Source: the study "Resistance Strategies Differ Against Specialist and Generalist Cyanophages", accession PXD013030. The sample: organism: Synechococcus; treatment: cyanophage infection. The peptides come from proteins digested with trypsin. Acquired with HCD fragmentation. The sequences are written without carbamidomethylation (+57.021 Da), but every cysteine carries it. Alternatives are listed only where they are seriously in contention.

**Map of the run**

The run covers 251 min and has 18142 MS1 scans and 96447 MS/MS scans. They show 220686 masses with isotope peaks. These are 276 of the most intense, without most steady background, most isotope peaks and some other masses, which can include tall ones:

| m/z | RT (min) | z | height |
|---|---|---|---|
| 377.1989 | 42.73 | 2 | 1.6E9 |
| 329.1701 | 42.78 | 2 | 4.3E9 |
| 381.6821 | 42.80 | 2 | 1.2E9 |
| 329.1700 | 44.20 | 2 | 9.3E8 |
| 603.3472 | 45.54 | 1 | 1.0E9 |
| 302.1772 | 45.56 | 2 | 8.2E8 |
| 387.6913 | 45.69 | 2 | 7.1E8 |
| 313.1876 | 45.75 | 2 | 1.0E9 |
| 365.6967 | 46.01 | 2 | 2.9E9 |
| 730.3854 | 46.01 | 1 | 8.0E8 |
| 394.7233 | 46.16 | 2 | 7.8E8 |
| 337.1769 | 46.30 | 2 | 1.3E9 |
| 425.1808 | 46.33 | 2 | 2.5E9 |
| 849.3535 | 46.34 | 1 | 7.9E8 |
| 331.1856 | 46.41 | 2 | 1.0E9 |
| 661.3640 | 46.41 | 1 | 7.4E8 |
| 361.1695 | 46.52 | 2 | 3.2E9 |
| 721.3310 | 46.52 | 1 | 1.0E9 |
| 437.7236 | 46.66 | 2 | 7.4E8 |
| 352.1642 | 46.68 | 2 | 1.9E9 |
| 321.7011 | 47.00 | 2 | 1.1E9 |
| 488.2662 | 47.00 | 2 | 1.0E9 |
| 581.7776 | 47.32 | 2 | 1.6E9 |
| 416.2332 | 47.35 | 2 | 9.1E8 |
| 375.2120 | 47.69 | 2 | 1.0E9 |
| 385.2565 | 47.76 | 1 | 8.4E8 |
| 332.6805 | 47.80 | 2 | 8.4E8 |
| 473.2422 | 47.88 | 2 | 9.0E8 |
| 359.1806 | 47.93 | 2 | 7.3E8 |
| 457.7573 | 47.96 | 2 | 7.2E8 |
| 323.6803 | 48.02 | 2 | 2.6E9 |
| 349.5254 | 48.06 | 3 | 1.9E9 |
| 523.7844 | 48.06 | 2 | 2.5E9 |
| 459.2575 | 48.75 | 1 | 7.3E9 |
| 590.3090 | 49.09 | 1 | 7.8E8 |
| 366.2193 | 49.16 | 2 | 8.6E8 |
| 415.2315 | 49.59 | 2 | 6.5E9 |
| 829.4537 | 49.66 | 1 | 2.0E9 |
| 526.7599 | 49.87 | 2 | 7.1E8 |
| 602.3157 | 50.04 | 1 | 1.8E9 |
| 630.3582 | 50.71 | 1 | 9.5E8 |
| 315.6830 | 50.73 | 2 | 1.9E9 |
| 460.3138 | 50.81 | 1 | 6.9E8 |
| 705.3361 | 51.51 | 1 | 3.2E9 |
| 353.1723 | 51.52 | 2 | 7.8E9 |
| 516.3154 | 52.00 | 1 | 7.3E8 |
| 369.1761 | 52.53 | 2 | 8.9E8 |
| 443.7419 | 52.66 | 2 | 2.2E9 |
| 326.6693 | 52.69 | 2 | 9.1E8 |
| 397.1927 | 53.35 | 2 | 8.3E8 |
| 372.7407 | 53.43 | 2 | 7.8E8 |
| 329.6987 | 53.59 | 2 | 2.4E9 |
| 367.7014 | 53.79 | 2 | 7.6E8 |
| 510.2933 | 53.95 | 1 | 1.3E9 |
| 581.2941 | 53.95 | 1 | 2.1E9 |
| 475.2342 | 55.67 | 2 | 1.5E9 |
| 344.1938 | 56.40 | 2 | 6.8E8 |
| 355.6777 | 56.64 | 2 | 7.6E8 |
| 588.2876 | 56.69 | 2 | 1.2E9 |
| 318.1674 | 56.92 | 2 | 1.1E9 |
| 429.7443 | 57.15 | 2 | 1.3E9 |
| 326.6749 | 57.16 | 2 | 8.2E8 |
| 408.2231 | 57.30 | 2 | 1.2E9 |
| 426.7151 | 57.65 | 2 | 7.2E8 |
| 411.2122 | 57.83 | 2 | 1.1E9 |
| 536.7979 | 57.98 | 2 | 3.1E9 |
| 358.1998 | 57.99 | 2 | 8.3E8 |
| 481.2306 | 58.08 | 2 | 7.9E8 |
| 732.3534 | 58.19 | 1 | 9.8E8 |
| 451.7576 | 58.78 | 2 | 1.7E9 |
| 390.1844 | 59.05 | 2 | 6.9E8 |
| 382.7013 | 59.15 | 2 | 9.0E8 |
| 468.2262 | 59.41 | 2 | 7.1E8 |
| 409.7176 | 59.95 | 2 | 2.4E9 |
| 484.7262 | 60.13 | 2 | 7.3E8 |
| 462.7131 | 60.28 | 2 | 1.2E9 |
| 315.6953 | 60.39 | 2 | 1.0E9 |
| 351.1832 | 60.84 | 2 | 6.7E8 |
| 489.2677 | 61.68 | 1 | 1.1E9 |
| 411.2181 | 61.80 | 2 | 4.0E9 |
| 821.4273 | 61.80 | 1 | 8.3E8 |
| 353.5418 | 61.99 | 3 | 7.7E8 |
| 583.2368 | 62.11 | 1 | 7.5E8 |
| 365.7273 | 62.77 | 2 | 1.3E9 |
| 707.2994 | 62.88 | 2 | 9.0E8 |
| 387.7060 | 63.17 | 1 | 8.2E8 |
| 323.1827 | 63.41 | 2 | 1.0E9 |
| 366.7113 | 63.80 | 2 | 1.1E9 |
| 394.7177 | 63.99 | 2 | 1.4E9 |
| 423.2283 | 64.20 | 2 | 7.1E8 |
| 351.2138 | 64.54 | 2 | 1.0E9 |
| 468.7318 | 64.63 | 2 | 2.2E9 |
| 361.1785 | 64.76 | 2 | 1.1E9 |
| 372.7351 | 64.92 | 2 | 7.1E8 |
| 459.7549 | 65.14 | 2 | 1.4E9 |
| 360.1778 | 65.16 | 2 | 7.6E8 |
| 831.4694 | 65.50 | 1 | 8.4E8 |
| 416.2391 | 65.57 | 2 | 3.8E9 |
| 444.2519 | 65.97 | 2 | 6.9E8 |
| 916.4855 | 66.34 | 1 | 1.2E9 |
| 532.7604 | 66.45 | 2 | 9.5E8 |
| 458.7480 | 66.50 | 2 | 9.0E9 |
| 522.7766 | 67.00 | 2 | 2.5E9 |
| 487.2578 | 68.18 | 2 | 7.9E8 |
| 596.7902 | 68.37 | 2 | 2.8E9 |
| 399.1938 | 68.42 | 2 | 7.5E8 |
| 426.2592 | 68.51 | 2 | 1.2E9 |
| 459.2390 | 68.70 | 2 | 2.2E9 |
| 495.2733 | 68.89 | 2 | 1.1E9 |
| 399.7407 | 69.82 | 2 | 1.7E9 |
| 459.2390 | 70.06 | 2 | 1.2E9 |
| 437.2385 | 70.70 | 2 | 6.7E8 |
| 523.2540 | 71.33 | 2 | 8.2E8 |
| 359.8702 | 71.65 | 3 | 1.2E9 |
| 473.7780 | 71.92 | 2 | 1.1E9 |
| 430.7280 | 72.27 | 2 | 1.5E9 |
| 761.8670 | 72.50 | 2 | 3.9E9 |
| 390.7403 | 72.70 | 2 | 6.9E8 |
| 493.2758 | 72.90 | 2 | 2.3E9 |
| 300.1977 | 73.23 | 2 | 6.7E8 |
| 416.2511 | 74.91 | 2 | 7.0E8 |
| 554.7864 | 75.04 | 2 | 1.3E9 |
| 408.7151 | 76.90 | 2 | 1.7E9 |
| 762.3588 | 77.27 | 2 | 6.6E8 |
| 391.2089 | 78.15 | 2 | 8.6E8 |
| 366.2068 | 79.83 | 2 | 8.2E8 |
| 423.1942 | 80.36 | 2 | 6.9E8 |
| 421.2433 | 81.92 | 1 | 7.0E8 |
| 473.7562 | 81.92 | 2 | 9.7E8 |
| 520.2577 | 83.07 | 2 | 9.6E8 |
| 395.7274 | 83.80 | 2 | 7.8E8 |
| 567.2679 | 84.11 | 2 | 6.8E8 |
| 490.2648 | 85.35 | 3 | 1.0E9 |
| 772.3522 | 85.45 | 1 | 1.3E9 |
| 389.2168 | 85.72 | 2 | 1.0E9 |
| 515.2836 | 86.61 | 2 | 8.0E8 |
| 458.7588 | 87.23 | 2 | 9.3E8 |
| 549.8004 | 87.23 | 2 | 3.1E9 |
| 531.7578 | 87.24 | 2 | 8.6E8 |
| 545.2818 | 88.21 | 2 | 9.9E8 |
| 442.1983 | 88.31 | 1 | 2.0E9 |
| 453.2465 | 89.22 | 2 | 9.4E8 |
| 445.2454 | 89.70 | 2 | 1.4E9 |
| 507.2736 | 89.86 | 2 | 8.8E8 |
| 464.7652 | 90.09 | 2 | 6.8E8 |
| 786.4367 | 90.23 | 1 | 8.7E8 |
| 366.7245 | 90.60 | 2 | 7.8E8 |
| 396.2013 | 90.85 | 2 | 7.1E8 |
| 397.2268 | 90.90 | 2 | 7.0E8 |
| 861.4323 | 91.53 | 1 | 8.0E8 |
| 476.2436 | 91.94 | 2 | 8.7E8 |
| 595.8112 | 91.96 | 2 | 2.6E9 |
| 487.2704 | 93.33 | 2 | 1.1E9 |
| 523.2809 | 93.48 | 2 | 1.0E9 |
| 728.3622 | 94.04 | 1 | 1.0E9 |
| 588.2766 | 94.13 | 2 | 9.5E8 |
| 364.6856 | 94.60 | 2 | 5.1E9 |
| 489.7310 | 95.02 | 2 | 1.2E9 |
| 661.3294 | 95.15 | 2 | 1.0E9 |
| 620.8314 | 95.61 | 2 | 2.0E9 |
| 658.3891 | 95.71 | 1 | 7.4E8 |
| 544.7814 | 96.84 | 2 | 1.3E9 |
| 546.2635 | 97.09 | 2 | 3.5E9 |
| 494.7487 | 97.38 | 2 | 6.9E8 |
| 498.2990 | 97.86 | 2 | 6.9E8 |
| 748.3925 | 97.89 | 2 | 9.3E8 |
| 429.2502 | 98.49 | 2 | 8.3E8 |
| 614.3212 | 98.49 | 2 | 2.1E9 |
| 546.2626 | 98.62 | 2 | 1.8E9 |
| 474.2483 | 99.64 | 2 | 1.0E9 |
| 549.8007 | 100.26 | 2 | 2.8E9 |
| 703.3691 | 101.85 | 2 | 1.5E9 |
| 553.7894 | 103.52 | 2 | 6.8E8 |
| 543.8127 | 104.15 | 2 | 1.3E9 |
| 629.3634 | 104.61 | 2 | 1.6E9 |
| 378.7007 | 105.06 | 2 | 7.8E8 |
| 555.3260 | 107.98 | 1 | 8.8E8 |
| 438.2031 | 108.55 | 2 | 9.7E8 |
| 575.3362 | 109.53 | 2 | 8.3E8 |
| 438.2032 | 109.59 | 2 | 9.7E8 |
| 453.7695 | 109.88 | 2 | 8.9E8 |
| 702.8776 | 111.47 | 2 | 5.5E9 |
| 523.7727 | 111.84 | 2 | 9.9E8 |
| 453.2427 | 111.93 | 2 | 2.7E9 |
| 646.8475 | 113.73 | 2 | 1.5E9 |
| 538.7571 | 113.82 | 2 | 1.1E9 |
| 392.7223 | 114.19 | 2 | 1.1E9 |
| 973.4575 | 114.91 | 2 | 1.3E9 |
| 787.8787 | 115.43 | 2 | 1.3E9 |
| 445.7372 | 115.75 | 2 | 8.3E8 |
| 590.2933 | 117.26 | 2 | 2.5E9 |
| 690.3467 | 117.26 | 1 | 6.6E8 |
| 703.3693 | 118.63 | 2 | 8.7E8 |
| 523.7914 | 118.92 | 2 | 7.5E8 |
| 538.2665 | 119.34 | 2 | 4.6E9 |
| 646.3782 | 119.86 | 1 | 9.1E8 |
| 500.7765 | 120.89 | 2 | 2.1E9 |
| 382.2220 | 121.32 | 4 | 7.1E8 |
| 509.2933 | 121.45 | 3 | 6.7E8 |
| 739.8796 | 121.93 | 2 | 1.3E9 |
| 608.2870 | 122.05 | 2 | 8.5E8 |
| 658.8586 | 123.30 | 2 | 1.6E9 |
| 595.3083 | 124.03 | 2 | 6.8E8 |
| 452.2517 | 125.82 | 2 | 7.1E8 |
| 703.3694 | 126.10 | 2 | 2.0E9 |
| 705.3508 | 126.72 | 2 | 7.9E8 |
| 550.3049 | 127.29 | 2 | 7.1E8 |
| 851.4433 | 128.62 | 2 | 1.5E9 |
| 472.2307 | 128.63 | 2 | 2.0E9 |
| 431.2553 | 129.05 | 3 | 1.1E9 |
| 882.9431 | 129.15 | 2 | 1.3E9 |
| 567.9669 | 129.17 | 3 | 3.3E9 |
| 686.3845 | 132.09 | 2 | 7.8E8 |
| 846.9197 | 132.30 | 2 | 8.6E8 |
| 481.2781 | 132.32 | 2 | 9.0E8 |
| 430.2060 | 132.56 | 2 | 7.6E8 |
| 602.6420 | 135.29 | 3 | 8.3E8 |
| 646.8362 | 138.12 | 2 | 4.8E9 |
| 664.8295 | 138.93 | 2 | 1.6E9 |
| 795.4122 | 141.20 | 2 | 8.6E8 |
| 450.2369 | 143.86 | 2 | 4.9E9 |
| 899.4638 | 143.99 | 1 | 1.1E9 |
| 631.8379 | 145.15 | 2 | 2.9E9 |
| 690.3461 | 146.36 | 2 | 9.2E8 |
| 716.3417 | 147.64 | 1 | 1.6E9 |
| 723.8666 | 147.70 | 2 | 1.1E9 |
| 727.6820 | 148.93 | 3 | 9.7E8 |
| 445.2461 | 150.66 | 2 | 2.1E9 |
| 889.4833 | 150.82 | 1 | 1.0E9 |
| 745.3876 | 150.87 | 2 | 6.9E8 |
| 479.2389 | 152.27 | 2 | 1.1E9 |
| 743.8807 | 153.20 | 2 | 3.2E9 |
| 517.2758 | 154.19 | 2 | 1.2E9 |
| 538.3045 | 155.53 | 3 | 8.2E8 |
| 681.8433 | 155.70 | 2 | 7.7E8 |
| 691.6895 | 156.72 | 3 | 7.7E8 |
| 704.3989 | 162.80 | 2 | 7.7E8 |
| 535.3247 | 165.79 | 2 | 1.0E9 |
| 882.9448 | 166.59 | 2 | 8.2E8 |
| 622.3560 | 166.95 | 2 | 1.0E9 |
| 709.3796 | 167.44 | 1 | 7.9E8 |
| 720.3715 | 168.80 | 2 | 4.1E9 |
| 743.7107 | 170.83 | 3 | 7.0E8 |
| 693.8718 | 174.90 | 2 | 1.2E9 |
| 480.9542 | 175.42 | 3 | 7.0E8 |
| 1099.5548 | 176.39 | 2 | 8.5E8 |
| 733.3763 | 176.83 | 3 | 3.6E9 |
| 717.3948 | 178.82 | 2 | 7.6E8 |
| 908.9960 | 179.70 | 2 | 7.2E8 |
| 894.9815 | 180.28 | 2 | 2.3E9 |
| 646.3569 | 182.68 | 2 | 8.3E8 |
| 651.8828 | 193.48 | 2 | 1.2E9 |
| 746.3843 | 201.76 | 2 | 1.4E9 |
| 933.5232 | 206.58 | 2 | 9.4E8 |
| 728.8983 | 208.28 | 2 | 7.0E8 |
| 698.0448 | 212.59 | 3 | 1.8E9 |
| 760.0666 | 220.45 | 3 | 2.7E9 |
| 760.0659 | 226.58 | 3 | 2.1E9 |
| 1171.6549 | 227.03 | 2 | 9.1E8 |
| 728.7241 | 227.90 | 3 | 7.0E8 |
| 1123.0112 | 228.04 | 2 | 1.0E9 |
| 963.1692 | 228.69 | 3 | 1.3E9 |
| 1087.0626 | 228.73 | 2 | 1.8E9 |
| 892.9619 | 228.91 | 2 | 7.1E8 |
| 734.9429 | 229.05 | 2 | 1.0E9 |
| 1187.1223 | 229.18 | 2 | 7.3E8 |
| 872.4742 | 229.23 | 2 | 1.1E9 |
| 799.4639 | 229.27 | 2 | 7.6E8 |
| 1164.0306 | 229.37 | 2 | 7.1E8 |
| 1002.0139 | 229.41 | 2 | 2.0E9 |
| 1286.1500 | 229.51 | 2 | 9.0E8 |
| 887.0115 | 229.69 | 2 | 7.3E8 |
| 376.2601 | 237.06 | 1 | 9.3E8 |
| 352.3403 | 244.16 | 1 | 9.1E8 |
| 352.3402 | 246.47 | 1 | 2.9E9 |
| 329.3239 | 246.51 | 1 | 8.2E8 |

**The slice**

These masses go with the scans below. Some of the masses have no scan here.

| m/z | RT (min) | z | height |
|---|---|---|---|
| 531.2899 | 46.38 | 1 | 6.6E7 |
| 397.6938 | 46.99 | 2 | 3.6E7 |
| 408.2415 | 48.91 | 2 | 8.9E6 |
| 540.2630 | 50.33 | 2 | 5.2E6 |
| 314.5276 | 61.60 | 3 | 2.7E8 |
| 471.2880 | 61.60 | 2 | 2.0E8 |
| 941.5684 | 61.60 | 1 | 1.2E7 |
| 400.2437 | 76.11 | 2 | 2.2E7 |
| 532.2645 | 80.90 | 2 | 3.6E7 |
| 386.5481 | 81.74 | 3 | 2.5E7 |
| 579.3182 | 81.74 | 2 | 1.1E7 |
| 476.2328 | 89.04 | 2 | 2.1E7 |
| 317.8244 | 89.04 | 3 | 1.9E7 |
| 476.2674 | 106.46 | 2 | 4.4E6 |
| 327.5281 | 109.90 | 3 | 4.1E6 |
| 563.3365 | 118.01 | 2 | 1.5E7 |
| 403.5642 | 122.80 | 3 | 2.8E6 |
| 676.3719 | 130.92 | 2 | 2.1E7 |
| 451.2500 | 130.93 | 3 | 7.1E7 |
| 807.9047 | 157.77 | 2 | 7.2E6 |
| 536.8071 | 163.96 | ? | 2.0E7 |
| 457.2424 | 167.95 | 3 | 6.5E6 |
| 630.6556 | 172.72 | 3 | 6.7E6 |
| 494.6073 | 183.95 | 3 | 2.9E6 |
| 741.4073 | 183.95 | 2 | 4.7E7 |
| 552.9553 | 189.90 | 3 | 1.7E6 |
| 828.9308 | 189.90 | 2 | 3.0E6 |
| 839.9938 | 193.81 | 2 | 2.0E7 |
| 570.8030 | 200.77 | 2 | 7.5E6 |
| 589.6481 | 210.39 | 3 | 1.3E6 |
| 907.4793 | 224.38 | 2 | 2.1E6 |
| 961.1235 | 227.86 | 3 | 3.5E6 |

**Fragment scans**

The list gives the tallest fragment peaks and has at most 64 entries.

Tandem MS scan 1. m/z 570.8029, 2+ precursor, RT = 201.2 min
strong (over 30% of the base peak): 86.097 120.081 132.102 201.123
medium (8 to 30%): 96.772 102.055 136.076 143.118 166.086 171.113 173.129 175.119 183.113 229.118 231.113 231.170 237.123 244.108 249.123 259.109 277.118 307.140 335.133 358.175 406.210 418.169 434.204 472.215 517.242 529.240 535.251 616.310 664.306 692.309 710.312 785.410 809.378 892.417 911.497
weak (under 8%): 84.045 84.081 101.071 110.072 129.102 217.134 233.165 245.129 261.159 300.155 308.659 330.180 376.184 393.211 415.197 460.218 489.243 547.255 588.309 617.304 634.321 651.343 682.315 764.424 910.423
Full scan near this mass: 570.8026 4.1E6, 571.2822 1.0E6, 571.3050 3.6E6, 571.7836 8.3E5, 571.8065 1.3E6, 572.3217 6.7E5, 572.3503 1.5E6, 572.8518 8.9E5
Peptide matches:
* EFVGGGYVTVL (prob. 99%)
Ion assignments:
  84.045 imm(E-H2O)
  86.097 imm(L/I)
  102.055 a1
  120.081 imm(F)
  132.102 y1
  136.076 imm(Y)
  173.129 internal-VT-CO
  183.113 internal-VT-H2O
  201.123 internal-VT
  231.170 y2
  249.123 a2
  259.109 b2-H2O
  277.118 b2
  335.133 internal-GGGY
  358.175 b3-H2O
  376.184 b3
  415.197 b4-H2O
  472.215 b5-H2O
  529.240 b6-H2O
  547.255 b6
  682.315 a7
  692.309 b7-H2O
  710.312 b7
  809.378 b8
  892.417 b9-H2O
  910.423 b9

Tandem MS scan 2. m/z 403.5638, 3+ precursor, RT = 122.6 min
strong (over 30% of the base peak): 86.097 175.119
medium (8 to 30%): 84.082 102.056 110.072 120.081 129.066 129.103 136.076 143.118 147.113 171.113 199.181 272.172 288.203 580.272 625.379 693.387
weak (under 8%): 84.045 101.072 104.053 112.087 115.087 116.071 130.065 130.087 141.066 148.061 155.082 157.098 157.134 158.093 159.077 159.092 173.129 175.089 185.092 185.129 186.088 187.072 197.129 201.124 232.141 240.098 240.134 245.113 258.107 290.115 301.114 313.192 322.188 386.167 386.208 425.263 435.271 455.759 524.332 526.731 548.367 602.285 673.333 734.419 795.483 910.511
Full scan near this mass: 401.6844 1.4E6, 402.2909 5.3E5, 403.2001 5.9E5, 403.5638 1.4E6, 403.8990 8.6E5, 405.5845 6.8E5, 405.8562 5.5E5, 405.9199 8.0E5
Peptide matches:
* LGGADGITVHLR (prob. 99%)
Ion assignments:
  86.097 imm(L/I)
  101.072 internal-GA-CO
  110.072 imm(H)
  112.087 imm(R-NH3)
  129.066 internal-GA
  143.118 a2
  158.093 y1-NH3
  159.077 internal-AD-CO
  171.113 b2
  173.129 internal-TV-CO
  175.119 y1
  186.088 internal-GGA
  187.072 internal-AD
  201.124 internal-TV
  288.203 y2
  301.114 internal-GGAD
  313.192 y5++
  425.263 y3
  455.759 y8++
  524.332 y4
  625.379 y5
  795.483 y7
  910.511 y8

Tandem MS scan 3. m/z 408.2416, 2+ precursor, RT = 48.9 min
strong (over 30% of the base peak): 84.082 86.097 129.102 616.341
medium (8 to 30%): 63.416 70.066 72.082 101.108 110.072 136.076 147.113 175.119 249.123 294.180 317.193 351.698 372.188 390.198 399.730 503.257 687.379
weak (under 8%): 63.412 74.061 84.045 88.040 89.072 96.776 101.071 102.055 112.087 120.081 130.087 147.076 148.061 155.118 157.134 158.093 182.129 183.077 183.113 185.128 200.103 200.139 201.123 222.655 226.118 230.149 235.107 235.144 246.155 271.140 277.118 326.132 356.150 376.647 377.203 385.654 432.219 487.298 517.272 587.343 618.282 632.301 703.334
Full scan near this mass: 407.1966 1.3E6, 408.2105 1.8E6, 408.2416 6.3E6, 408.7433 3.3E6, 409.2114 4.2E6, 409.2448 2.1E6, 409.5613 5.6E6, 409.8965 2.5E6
Peptide matches:
* KAIADAAR (prob. 80%)
* KALADAAR (prob. 15%)
Leucine and isoleucine cannot be told apart here.
Ion assignments, assuming the first:
  84.082 imm(K-NH3)
  86.097 imm(L/I)
  88.040 imm(D)
  101.108 a1
  112.087 imm(R-NH3)
  158.093 y1-NH3
  175.119 y1
  182.129 b2-H2O
  183.113 b2-NH3
  200.139 b2
  246.155 y2
  317.193 y3
  399.730 prec-NH3++
  432.219 y4
  503.257 y5
  616.341 y6
  687.379 y7

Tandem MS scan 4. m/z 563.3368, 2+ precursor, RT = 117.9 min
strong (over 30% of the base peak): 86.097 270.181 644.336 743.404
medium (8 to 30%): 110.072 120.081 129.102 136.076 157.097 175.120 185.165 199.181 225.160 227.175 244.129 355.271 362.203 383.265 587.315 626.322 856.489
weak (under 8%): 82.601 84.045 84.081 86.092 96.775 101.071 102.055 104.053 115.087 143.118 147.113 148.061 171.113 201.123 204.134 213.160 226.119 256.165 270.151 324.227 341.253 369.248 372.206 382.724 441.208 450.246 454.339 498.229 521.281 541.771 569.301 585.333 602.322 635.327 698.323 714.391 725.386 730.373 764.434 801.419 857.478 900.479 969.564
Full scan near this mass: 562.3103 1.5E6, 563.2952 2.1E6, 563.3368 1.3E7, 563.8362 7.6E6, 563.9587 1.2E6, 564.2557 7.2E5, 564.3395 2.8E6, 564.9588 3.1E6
Peptide matches:
* GVLLVGPQGTGK (prob. 99%)
Ion assignments:
  84.045 imm(Q-NH3)
  84.081 imm(K-NH3)
  86.097 imm(L/I)
  101.071 imm(Q)
  129.102 a2
  147.113 y1
  157.097 b2
  185.165 internal-VL-CO
  199.181 internal-LL-CO
  204.134 y2
  213.160 internal-VL
  226.119 internal-PQ
  227.175 internal-LL
  270.181 b3
  355.271 a4
  362.203 y4
  372.206 y8++
  383.265 b4
  441.208 internal-PQGTG
  569.301 y6-H2O
  587.315 y6
  626.322 y7-H2O
  644.336 y7
  743.404 y8
  856.489 y9
  969.564 y10

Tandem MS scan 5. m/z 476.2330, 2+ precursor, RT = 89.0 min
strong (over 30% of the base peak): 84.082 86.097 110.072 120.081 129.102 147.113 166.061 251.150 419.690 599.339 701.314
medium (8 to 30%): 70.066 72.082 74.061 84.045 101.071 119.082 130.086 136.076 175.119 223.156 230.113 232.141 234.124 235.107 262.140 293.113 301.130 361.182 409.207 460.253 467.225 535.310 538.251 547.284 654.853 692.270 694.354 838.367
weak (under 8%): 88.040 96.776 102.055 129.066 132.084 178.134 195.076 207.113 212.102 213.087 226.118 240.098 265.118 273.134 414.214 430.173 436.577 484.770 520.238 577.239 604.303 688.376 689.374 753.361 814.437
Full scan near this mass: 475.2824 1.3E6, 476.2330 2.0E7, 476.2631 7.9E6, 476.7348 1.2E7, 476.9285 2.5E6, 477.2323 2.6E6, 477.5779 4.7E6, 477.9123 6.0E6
Peptide matches:
* IHYEFDK (prob. 99%)
Ion assignments:
  84.045 imm(E-H2O)
  84.082 imm(K-NH3)
  86.097 imm(L/I)
  88.040 imm(D)
  102.055 imm(E)
  110.072 imm(H)
  120.081 imm(F)
  129.102 y1-H2O
  130.086 y1-NH3
  136.076 imm(Y)
  147.113 y1
  223.156 a2
  251.150 b2
  262.140 y2
  265.118 internal-YE-CO
  273.134 internal-HY-CO
  293.113 internal-YE
  301.130 internal-HY
  409.207 y3
  414.214 b3
  419.690 y6++
  430.173 internal-HYE
  467.225 prec-H2O++
  520.238 y4-H2O
  538.251 y4
  577.239 internal-HYEF
  701.314 y5
  838.367 y6

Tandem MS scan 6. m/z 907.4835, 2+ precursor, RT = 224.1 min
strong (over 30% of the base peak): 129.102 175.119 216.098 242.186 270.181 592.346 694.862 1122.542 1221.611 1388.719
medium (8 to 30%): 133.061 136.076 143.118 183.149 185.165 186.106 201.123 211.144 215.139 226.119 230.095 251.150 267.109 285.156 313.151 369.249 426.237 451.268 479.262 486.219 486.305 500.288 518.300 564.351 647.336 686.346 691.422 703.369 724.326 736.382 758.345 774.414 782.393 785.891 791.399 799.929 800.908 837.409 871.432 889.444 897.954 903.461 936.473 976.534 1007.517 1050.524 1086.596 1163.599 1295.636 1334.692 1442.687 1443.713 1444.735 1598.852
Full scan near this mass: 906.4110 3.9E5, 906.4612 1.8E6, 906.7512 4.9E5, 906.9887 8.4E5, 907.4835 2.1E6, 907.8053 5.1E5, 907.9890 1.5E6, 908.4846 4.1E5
Peptide matches:
* VLEHLVDAVLTFEGDR via the M+1 peak (prob. 99%)
Ion assignments:
  175.119 y1
  185.165 a2
  451.268 a4
  479.262 b4
  564.351 a5
  592.346 b5
  691.422 b6
  724.326 y6
  736.382 y13++
  800.908 y14++
  837.409 y7
  936.473 y8
  1007.517 y9
  1122.542 y10
  1221.611 y11
  1334.692 y12

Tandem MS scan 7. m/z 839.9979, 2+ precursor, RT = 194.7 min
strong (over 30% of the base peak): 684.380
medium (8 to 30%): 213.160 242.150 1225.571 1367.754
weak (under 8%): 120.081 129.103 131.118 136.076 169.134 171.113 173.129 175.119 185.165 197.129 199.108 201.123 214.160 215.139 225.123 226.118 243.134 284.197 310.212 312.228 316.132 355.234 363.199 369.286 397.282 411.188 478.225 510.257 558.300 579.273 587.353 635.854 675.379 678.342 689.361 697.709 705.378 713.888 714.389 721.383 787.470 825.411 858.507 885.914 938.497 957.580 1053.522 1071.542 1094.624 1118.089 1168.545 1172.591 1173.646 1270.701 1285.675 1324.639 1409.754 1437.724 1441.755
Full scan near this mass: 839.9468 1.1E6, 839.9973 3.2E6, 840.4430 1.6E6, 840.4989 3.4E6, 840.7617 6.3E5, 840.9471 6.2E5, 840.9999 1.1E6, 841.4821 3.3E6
Peptide matches: unidentified

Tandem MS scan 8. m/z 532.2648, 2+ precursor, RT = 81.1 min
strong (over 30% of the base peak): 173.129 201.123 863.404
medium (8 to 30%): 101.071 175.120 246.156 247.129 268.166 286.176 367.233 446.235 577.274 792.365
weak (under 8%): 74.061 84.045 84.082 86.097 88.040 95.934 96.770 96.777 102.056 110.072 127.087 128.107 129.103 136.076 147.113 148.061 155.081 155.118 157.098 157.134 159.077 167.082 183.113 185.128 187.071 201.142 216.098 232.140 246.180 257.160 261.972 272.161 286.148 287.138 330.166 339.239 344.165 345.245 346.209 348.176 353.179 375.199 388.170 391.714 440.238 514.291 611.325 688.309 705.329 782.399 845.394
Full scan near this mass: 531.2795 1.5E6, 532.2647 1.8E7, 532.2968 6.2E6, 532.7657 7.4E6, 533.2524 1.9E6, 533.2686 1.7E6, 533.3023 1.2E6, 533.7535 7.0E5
Peptide matches:
* TVASQMAEAR (prob. 99%)
Ion assignments:
  74.061 a1
  84.045 imm(E-H2O)
  101.071 imm(Q)
  102.056 imm(E)
  159.077 internal-AS
  173.129 a2
  175.120 y1
  183.113 b2-H2O
  201.123 b2
  216.098 internal-SQ
  246.156 y2
  272.161 b3
  344.165 y6-H2O++
  375.199 y3
  388.170 y7-NH3++
  446.235 y4
  577.274 y5
  688.309 y6-NH3
  705.329 y6
  792.365 y7
  845.394 y8-H2O
  863.404 y8

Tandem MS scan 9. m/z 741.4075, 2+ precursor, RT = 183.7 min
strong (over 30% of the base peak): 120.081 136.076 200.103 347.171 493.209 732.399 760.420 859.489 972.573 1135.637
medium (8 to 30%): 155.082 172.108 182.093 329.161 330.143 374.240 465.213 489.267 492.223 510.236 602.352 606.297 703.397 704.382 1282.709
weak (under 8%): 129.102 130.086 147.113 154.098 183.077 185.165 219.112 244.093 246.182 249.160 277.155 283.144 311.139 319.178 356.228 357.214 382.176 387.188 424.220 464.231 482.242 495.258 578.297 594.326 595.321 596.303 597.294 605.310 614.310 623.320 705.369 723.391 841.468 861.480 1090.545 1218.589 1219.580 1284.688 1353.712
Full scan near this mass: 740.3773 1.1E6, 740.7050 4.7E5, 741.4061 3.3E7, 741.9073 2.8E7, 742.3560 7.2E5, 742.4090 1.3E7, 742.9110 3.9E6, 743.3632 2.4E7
Peptide matches:
* QAFYLVGNITEVK (prob. 99%)
Ion assignments:
  120.081 imm(F)
  129.102 y1-H2O
  130.086 y1-NH3
  136.076 imm(Y)
  147.113 y1
  172.108 a2
  182.093 b2-H2O
  183.077 b2-NH3
  200.103 b2
  219.112 internal-AF
  246.182 y2
  249.160 internal-YL-CO
  277.155 internal-YL
  283.144 internal-FY-CO
  311.139 internal-FY
  319.178 a3
  329.161 b3-H2O
  330.143 b3-NH3
  347.171 b3
  357.214 y3-H2O
  382.176 internal-AFY
  424.220 internal-FYL
  482.242 a4
  492.223 b4-H2O
  493.209 b4-NH3
  495.258 internal-AFYL
  510.236 b4
  595.321 a5
  605.310 b5-H2O
  606.297 b5-NH3
  623.320 b5
  703.397 y6
  704.382 b6-H2O
  732.399 prec-H2O++
  760.420 y7
  859.489 y8
  972.573 y9
  1135.637 y10
  1282.709 y11

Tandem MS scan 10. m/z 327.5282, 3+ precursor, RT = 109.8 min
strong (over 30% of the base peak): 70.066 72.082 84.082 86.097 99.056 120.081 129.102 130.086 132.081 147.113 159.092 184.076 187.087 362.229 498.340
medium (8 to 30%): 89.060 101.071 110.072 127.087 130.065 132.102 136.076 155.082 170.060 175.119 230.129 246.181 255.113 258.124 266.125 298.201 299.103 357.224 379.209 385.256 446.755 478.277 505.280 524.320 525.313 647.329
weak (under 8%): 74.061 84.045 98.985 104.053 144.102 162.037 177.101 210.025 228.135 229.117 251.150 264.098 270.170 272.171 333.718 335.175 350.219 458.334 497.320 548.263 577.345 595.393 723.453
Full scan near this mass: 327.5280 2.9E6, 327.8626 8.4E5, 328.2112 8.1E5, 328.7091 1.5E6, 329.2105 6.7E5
Peptide matches:
* AWGAHLVVK (prob. 99%)
Ion assignments:
  72.082 imm(V)
  74.061 y1++
  84.082 imm(K-NH3)
  86.097 imm(L/I)
  110.072 imm(H)
  129.102 y1-H2O
  130.086 y1-NH3
  147.113 y1
  159.092 imm(W)
  230.129 a2
  246.181 y2
  258.124 b2
  266.125 internal-GAH
  298.201 y5++
  333.718 y6++
  350.219 internal-HLV
  362.229 y7++
  379.209 internal-GAHL
  446.755 y8-NH3++
  458.334 y4
  595.393 y5
  723.453 y7

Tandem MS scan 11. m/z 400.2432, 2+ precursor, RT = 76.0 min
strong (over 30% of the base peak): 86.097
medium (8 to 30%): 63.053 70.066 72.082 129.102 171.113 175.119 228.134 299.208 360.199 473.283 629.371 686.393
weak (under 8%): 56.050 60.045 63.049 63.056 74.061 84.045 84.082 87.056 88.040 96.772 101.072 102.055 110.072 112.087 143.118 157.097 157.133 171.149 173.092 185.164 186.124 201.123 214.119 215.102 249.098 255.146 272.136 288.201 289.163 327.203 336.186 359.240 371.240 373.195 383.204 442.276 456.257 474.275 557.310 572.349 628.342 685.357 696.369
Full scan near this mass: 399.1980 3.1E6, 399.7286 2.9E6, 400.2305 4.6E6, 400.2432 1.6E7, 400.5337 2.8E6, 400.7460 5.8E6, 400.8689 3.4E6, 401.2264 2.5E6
Peptide matches:
* LGGVIANR (prob. 99%)
Ion assignments:
  72.082 imm(V)
  86.097 imm(L/I)
  87.056 imm(N)
  112.087 imm(R-NH3)
  129.102 internal-GV-CO
  143.118 a2
  157.097 internal-GV
  171.113 b2
  175.119 y1
  214.119 internal-GGV
  228.134 b3
  272.136 y2-NH3
  289.163 y2
  299.208 a4
  327.203 b4
  360.199 y3
  456.257 y4-NH3
  473.283 y4
  572.349 y5
  629.371 y6
  686.393 y7

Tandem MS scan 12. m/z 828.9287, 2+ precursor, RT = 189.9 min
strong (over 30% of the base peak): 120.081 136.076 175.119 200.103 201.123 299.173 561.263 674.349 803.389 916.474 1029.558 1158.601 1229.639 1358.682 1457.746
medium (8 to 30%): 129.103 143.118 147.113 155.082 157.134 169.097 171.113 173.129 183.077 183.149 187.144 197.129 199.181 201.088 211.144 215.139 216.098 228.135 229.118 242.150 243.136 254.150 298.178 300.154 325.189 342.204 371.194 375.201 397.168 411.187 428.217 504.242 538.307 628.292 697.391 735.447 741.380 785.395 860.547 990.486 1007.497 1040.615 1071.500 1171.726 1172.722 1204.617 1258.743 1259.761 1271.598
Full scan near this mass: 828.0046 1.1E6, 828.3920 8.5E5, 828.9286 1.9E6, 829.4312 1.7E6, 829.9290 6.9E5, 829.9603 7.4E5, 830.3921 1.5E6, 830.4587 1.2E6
Peptide matches:
* AQVEAELIELGEAER (prob. 99%)
Ion assignments:
  143.118 internal-LG-CO
  171.113 internal-LG
  175.119 y1
  183.077 b2-NH3
  200.103 b2
  201.088 internal-EA
  201.123 internal-VE-CO
  215.139 internal-EL-CO
  228.135 internal-QV
  229.118 internal-VE
  243.136 internal-EL
  299.173 b3
  300.154 internal-VEA
  371.194 internal-LGEA
  375.201 y3
  411.187 b4-NH3
  428.217 b4
  504.242 y4
  561.263 y5
  628.292 b6
  674.349 y6
  741.380 b7
  803.389 y7
  916.474 y8
  1029.558 y9
  1158.601 y10
  1229.639 y11
  1358.682 y12
  1457.746 y13

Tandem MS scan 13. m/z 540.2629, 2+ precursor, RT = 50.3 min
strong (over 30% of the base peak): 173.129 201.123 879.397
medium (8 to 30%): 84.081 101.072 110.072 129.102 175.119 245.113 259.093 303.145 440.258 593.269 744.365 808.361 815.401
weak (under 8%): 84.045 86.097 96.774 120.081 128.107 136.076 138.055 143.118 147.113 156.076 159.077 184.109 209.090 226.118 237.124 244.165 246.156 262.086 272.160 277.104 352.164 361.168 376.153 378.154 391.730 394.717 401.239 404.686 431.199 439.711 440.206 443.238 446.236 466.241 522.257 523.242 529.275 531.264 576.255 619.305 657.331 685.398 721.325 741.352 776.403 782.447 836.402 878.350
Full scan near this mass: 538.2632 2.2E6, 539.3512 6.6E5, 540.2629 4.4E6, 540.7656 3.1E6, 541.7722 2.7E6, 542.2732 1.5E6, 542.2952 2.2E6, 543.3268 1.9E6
Relative to scan 8, this peptide measures about 16.00 Da heavier. Recurring here: that scan's b2, b3, y1, y2 and y4. Shifted by that mass: that scan's y5 to 593.269, y6 to 721.325, y7 to 808.361, y8 to 879.397.
Peptide matches:
* TVASQM(+15.99)AEAR (prob. 99%)
Ion assignments:
  84.045 imm(E-H2O)
  101.072 imm(Q)
  159.077 internal-AS
  173.129 a2
  175.119 y1
  201.123 b2
  244.165 a3
  246.156 y2
  272.160 b3
  352.164 y6-H2O++
  361.168 y6++
  404.686 y7++
  431.199 y8-H2O++
  440.206 y8++
  446.236 y4
  529.275 y5-CH4SO
  593.269 y5
  657.331 y6-CH4SO
  721.325 y6
  744.365 y7-CH4SO
  808.361 y7
  815.401 y8-CH4SO
  879.397 y8

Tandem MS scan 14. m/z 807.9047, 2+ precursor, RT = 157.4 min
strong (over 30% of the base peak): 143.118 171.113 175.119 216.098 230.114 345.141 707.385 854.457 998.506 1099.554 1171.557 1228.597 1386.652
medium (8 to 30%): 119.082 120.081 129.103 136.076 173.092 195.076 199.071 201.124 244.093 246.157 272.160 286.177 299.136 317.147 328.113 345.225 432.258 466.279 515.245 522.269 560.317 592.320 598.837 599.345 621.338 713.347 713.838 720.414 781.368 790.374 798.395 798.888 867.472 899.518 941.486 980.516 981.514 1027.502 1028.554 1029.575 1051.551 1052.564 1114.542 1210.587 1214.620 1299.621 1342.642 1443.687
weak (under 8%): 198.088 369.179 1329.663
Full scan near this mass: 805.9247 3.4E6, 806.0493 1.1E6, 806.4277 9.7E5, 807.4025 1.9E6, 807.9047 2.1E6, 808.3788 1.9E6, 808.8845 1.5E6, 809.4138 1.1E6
Peptide matches: unidentified

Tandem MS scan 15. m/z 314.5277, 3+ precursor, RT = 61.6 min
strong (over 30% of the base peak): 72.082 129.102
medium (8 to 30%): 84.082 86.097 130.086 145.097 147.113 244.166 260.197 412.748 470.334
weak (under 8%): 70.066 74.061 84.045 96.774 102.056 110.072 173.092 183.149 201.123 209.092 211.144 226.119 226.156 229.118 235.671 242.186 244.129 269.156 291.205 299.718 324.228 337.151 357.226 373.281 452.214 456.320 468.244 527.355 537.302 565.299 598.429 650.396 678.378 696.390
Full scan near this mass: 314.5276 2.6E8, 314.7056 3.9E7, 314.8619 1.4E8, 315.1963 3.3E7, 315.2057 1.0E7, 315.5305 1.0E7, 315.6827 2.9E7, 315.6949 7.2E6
Peptide matches:
* KDLDPLIK (prob. 90%)
Ion assignments:
  70.066 imm(P)
  74.061 y1++
  84.082 imm(K-NH3)
  86.097 imm(L/I)
  129.102 y1-H2O
  130.086 y1-NH3
  147.113 y1
  226.119 b2-H2O
  235.671 y4++
  242.186 y2-H2O
  244.129 b2
  260.197 y2
  324.228 internal-PLI
  373.281 y3
  470.334 y4

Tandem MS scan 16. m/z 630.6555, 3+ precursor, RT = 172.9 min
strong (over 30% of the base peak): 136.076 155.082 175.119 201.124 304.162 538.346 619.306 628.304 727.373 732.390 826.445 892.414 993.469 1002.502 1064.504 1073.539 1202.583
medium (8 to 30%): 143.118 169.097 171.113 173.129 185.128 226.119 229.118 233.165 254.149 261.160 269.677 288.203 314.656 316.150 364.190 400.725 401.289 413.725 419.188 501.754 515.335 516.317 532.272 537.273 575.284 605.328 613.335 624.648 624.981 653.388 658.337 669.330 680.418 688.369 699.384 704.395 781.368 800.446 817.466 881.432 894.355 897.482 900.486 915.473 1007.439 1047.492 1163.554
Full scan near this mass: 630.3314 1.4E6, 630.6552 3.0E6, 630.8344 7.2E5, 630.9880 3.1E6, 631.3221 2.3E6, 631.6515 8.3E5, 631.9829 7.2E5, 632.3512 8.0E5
Peptide matches:
* RDDLQVVATCLSLDER (prob. 50%)
* RDDIQVVATCLSLDER (prob. 50%)
Leucine and isoleucine cannot be told apart here.
Ion assignments, assuming the first:
  143.118 internal-VA-CO
  171.113 internal-VA
  173.129 internal-LS-CO
  175.119 y1
  201.124 internal-LS
  229.118 internal-DL
  304.162 y2
  314.656 b5++
  316.150 internal-SLD
  364.190 b6++
  413.725 b7++
  419.188 y3
  532.272 y4
  619.306 y5
  624.648 prec-H2O+++
  624.981 prec-NH3+++
  628.304 b5
  727.373 b6
  732.390 y6
  826.445 b7
  892.414 y7
  897.482 b8
  993.469 y8
  1064.504 y9

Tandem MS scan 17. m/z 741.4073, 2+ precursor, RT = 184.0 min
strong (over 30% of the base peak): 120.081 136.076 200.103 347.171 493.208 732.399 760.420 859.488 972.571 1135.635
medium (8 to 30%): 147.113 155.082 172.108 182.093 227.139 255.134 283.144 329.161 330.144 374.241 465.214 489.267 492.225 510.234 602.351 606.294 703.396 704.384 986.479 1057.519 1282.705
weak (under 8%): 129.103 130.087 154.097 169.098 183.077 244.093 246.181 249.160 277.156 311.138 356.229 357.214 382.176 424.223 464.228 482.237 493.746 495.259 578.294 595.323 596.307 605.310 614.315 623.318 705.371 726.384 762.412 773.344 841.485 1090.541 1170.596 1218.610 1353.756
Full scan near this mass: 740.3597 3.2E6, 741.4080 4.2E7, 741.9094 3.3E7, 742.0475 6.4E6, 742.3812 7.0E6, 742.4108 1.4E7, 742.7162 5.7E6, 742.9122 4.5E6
Same precursor as scan 9 and at about the same time. The peaks in common include scan 9's y1, y2, y6, y7, y8, y9, y10 and y11.
Peptide matches:
* QAFYLVGNITEVK (prob. 99%)
Ion assignments:
  120.081 imm(F)
  129.103 y1-H2O
  130.087 y1-NH3
  136.076 imm(Y)
  147.113 y1
  172.108 a2
  182.093 b2-H2O
  183.077 b2-NH3
  200.103 b2
  246.181 y2
  249.160 internal-YL-CO
  277.156 internal-YL
  283.144 internal-FY-CO
  311.138 internal-FY
  329.161 b3-H2O
  330.144 b3-NH3
  347.171 b3
  357.214 y3-H2O
  382.176 internal-AFY
  424.223 internal-FYL
  482.237 a4
  492.225 b4-H2O
  493.208 b4-NH3
  495.259 internal-AFYL
  510.234 b4
  595.323 a5
  605.310 b5-H2O
  606.294 b5-NH3
  623.318 b5
  703.396 y6
  732.399 prec-H2O++
  760.420 y7
  841.485 y8-H2O
  859.488 y8
  972.571 y9
  1135.635 y10
  1218.610 b11-H2O
  1282.705 y11

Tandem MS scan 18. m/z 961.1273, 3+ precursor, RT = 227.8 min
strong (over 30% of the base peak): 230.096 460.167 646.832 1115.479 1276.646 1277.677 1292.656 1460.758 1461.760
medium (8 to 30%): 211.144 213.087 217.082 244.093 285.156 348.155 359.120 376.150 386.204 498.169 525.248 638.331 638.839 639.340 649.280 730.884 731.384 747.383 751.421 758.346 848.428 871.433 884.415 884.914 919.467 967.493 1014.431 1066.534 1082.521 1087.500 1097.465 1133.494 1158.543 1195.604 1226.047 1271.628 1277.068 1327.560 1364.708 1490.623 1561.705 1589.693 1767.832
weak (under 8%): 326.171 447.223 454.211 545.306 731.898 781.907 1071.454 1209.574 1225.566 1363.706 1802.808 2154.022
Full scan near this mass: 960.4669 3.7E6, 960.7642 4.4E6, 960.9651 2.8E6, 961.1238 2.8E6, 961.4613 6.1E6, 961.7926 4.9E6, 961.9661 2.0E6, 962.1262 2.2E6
Peptide matches:
* EYRDTYWTPDYVPLDTDLLACFK (prob. 90%)
Ion assignments:
  326.171 internal-PLD
  376.150 internal-PDY
  454.211 y3
  525.248 y4
  638.331 y5
  646.832 y11++
  751.421 y6
  848.428 y7-H2O
  967.493 y8
  1014.431 b7
  1082.521 y9
  1097.465 b8-H2O
  1115.479 b8
  1195.604 y10
  1292.656 y11
  1327.560 b10
  1490.623 b11
  1561.705 a12
  1589.693 b12

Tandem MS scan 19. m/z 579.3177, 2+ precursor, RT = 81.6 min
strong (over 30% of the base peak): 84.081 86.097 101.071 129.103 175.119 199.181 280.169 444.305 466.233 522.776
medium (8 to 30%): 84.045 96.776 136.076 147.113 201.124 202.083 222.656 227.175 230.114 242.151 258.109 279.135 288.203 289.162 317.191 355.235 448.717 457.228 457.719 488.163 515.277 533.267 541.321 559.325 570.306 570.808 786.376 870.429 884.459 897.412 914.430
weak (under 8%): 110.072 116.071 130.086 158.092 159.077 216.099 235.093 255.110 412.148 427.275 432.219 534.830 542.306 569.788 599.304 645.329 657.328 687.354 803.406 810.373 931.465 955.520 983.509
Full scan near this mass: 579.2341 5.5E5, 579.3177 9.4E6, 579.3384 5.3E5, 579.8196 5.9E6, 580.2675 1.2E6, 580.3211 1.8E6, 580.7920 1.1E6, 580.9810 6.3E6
Peptide matches:
* LLQEDDRIR (prob. 99%)
Ion assignments:
  84.045 imm(E-H2O)
  86.097 imm(L/I)
  101.071 imm(Q)
  158.092 y1-NH3
  175.119 y1
  199.181 a2
  227.175 b2
  230.114 internal-QE-CO
  242.151 internal-LQ
  258.109 internal-QE
  280.169 y4++
  288.203 y2
  355.235 b3
  427.275 y3-NH3
  444.305 y3
  457.228 y7-H2O++
  457.719 y7-NH3++
  466.233 y7++
  488.163 internal-QEDD
  522.776 y8++
  541.321 y4-H2O
  542.306 y4-NH3
  570.808 prec-NH3++
  599.304 b5
  657.328 y5-NH3
  786.376 y6-NH3
  803.406 y6
  870.429 b7
  914.430 y7-NH3
  931.465 y7
  955.520 a8
  983.509 b8

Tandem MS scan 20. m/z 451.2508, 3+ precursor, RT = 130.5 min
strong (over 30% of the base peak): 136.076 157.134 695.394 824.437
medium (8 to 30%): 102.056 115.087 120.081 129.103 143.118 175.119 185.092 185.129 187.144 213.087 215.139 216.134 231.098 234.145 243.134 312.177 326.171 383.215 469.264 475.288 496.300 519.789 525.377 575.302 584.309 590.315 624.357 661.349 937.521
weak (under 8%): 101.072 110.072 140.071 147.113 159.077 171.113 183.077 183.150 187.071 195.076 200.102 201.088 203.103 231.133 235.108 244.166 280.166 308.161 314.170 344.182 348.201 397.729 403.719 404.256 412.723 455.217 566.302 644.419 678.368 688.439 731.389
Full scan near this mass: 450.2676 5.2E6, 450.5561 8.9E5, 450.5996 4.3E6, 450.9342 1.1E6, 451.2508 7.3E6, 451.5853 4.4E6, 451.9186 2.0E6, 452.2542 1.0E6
Peptide matches:
* AIETLEAQLAHR (prob. 99%)
Ion assignments:
  101.072 imm(Q)
  102.056 imm(E)
  110.072 imm(H)
  157.134 a2
  175.119 y1
  183.077 internal-EA-H2O
  185.129 b2
  187.144 internal-TL-CO
  200.102 internal-AQ
  201.088 internal-EA
  203.103 internal-ET-CO
  213.087 internal-ET-H2O
  215.139 internal-TL
  231.098 internal-ET
  243.134 internal-IE
  312.177 y2
  314.170 b3
  326.171 internal-IET-H2O
  344.182 internal-IET
  348.201 y6++
  383.215 y3
  403.719 y7-H2O++
  412.723 y7++
  469.264 y8++
  496.300 y4
  519.789 y9++
  575.302 y10-H2O++
  584.309 y10++
  624.357 y5
  678.368 y6-NH3
  695.394 y6
  824.437 y7
  937.521 y8

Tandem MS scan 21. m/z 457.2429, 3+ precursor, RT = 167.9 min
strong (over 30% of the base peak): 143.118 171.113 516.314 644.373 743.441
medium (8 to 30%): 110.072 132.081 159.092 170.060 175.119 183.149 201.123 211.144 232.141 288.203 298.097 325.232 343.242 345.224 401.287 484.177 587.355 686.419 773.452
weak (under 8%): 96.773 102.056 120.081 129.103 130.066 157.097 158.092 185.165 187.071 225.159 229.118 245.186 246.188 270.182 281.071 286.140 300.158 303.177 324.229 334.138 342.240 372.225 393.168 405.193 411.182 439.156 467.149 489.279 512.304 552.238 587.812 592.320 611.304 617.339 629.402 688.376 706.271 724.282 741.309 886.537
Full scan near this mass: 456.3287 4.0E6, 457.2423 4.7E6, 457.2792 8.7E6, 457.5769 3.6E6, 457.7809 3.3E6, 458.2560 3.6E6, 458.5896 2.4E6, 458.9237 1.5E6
Peptide matches:
* WCHISGLDLIR (prob. 99%)
Ion assignments:
  110.072 imm(H)
  158.092 y1-NH3
  159.092 imm(W)
  175.119 y1
  286.140 internal-GLD
  288.203 y2
  401.287 y3
  411.182 internal-CHI
  484.177 b3
  512.304 y9++
  516.314 y4
  592.320 y10++
  629.402 y5
  686.419 y6
  741.309 b6
  773.452 y7
  886.537 y8

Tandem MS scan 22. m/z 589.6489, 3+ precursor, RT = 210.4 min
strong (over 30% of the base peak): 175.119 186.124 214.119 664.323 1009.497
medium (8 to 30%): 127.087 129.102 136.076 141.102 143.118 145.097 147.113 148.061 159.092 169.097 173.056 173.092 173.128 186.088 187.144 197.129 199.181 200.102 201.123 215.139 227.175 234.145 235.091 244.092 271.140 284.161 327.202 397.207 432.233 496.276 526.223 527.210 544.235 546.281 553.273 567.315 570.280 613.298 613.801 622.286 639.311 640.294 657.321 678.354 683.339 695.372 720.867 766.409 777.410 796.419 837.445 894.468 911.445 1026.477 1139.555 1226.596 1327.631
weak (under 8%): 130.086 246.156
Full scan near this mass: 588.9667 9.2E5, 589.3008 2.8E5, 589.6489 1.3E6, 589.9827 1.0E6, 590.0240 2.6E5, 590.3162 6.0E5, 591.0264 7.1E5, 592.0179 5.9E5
Peptide matches:
* NVILTSLDDLHNWAR (prob. 99%)
Ion assignments:
  159.092 imm(W)
  173.128 internal-SL-CO
  175.119 y1
  186.124 a2
  187.144 internal-LT-CO
  197.129 internal-LT-H2O
  199.181 internal-IL-CO
  201.123 internal-SL
  214.119 b2
  215.139 internal-LT
  227.175 internal-IL
  246.156 y2
  327.202 b3
  432.233 y3
  546.281 y4
  570.280 y9++
  613.801 y10++
  664.323 y11++
  683.339 y5
  720.867 y12++
  777.410 y13++
  796.419 y6
  911.445 y7
  1026.477 y8
  1139.555 y9
  1226.596 y10
  1327.631 y11

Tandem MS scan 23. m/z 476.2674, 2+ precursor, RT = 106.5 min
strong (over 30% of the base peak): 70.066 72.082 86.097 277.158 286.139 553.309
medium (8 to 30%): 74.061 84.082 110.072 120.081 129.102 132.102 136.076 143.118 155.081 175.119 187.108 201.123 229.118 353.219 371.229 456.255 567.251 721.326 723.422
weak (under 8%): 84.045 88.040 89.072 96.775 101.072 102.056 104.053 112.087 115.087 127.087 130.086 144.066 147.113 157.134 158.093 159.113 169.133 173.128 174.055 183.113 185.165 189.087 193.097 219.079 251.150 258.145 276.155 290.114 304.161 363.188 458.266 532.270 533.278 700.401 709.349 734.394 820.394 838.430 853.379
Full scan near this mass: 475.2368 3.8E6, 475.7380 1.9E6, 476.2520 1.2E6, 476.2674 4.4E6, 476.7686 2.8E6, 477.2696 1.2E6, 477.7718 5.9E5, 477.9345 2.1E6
Peptide matches:
* LDGIPPSPR (prob. 99%)
Ion assignments:
  70.066 imm(P)
  86.097 imm(L/I)
  88.040 imm(D)
  112.087 imm(R-NH3)
  158.093 y1-NH3
  175.119 y1
  201.123 a2
  229.118 b2
  258.145 a3
  277.158 y5++
  286.139 b3
  456.255 y4
  553.309 y5

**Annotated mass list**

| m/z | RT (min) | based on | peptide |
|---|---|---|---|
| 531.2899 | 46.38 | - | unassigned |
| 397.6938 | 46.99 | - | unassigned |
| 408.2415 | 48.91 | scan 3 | KAIADAAR (I or L uncertain) |
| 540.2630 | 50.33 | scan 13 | TVASQM(+15.99)AEAR |
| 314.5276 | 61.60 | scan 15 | KDLDPLIK |
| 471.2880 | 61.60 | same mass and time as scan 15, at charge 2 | KDLDPLIK |
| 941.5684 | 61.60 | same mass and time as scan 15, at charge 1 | KDLDPLIK |
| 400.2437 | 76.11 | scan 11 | LGGVIANR |
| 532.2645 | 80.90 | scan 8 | TVASQMAEAR |
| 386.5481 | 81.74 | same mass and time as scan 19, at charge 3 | LLQEDDRIR |
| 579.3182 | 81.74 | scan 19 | LLQEDDRIR |
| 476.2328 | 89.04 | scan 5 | IHYEFDK |
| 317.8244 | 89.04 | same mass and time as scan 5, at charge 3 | IHYEFDK |
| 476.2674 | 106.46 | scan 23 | LDGIPPSPR |
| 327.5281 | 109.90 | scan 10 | AWGAHLVVK |
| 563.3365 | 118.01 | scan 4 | GVLLVGPQGTGK |
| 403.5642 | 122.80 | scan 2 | LGGADGITVHLR |
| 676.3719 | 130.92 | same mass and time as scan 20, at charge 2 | AIETLEAQLAHR |
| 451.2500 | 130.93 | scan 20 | AIETLEAQLAHR |
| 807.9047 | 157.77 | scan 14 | unassigned |
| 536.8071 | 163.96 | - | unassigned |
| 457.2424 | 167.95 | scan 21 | WCHISGLDLIR |
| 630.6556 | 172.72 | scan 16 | RDDLQVVATCLSLDER (I or L uncertain) |
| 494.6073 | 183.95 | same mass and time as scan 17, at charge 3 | QAFYLVGNITEVK |
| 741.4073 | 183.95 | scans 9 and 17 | QAFYLVGNITEVK |
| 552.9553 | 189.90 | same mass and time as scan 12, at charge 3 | AQVEAELIELGEAER |
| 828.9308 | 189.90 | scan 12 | AQVEAELIELGEAER |
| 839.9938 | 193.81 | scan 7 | unassigned |
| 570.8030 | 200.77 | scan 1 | EFVGGGYVTVL |
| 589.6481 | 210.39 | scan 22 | NVILTSLDDLHNWAR |
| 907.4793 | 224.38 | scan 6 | VLEHLVDAVLTFEGDR via the M+1 peak |
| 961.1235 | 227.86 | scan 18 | EYRDTYWTPDYVPLDTDLLACFK |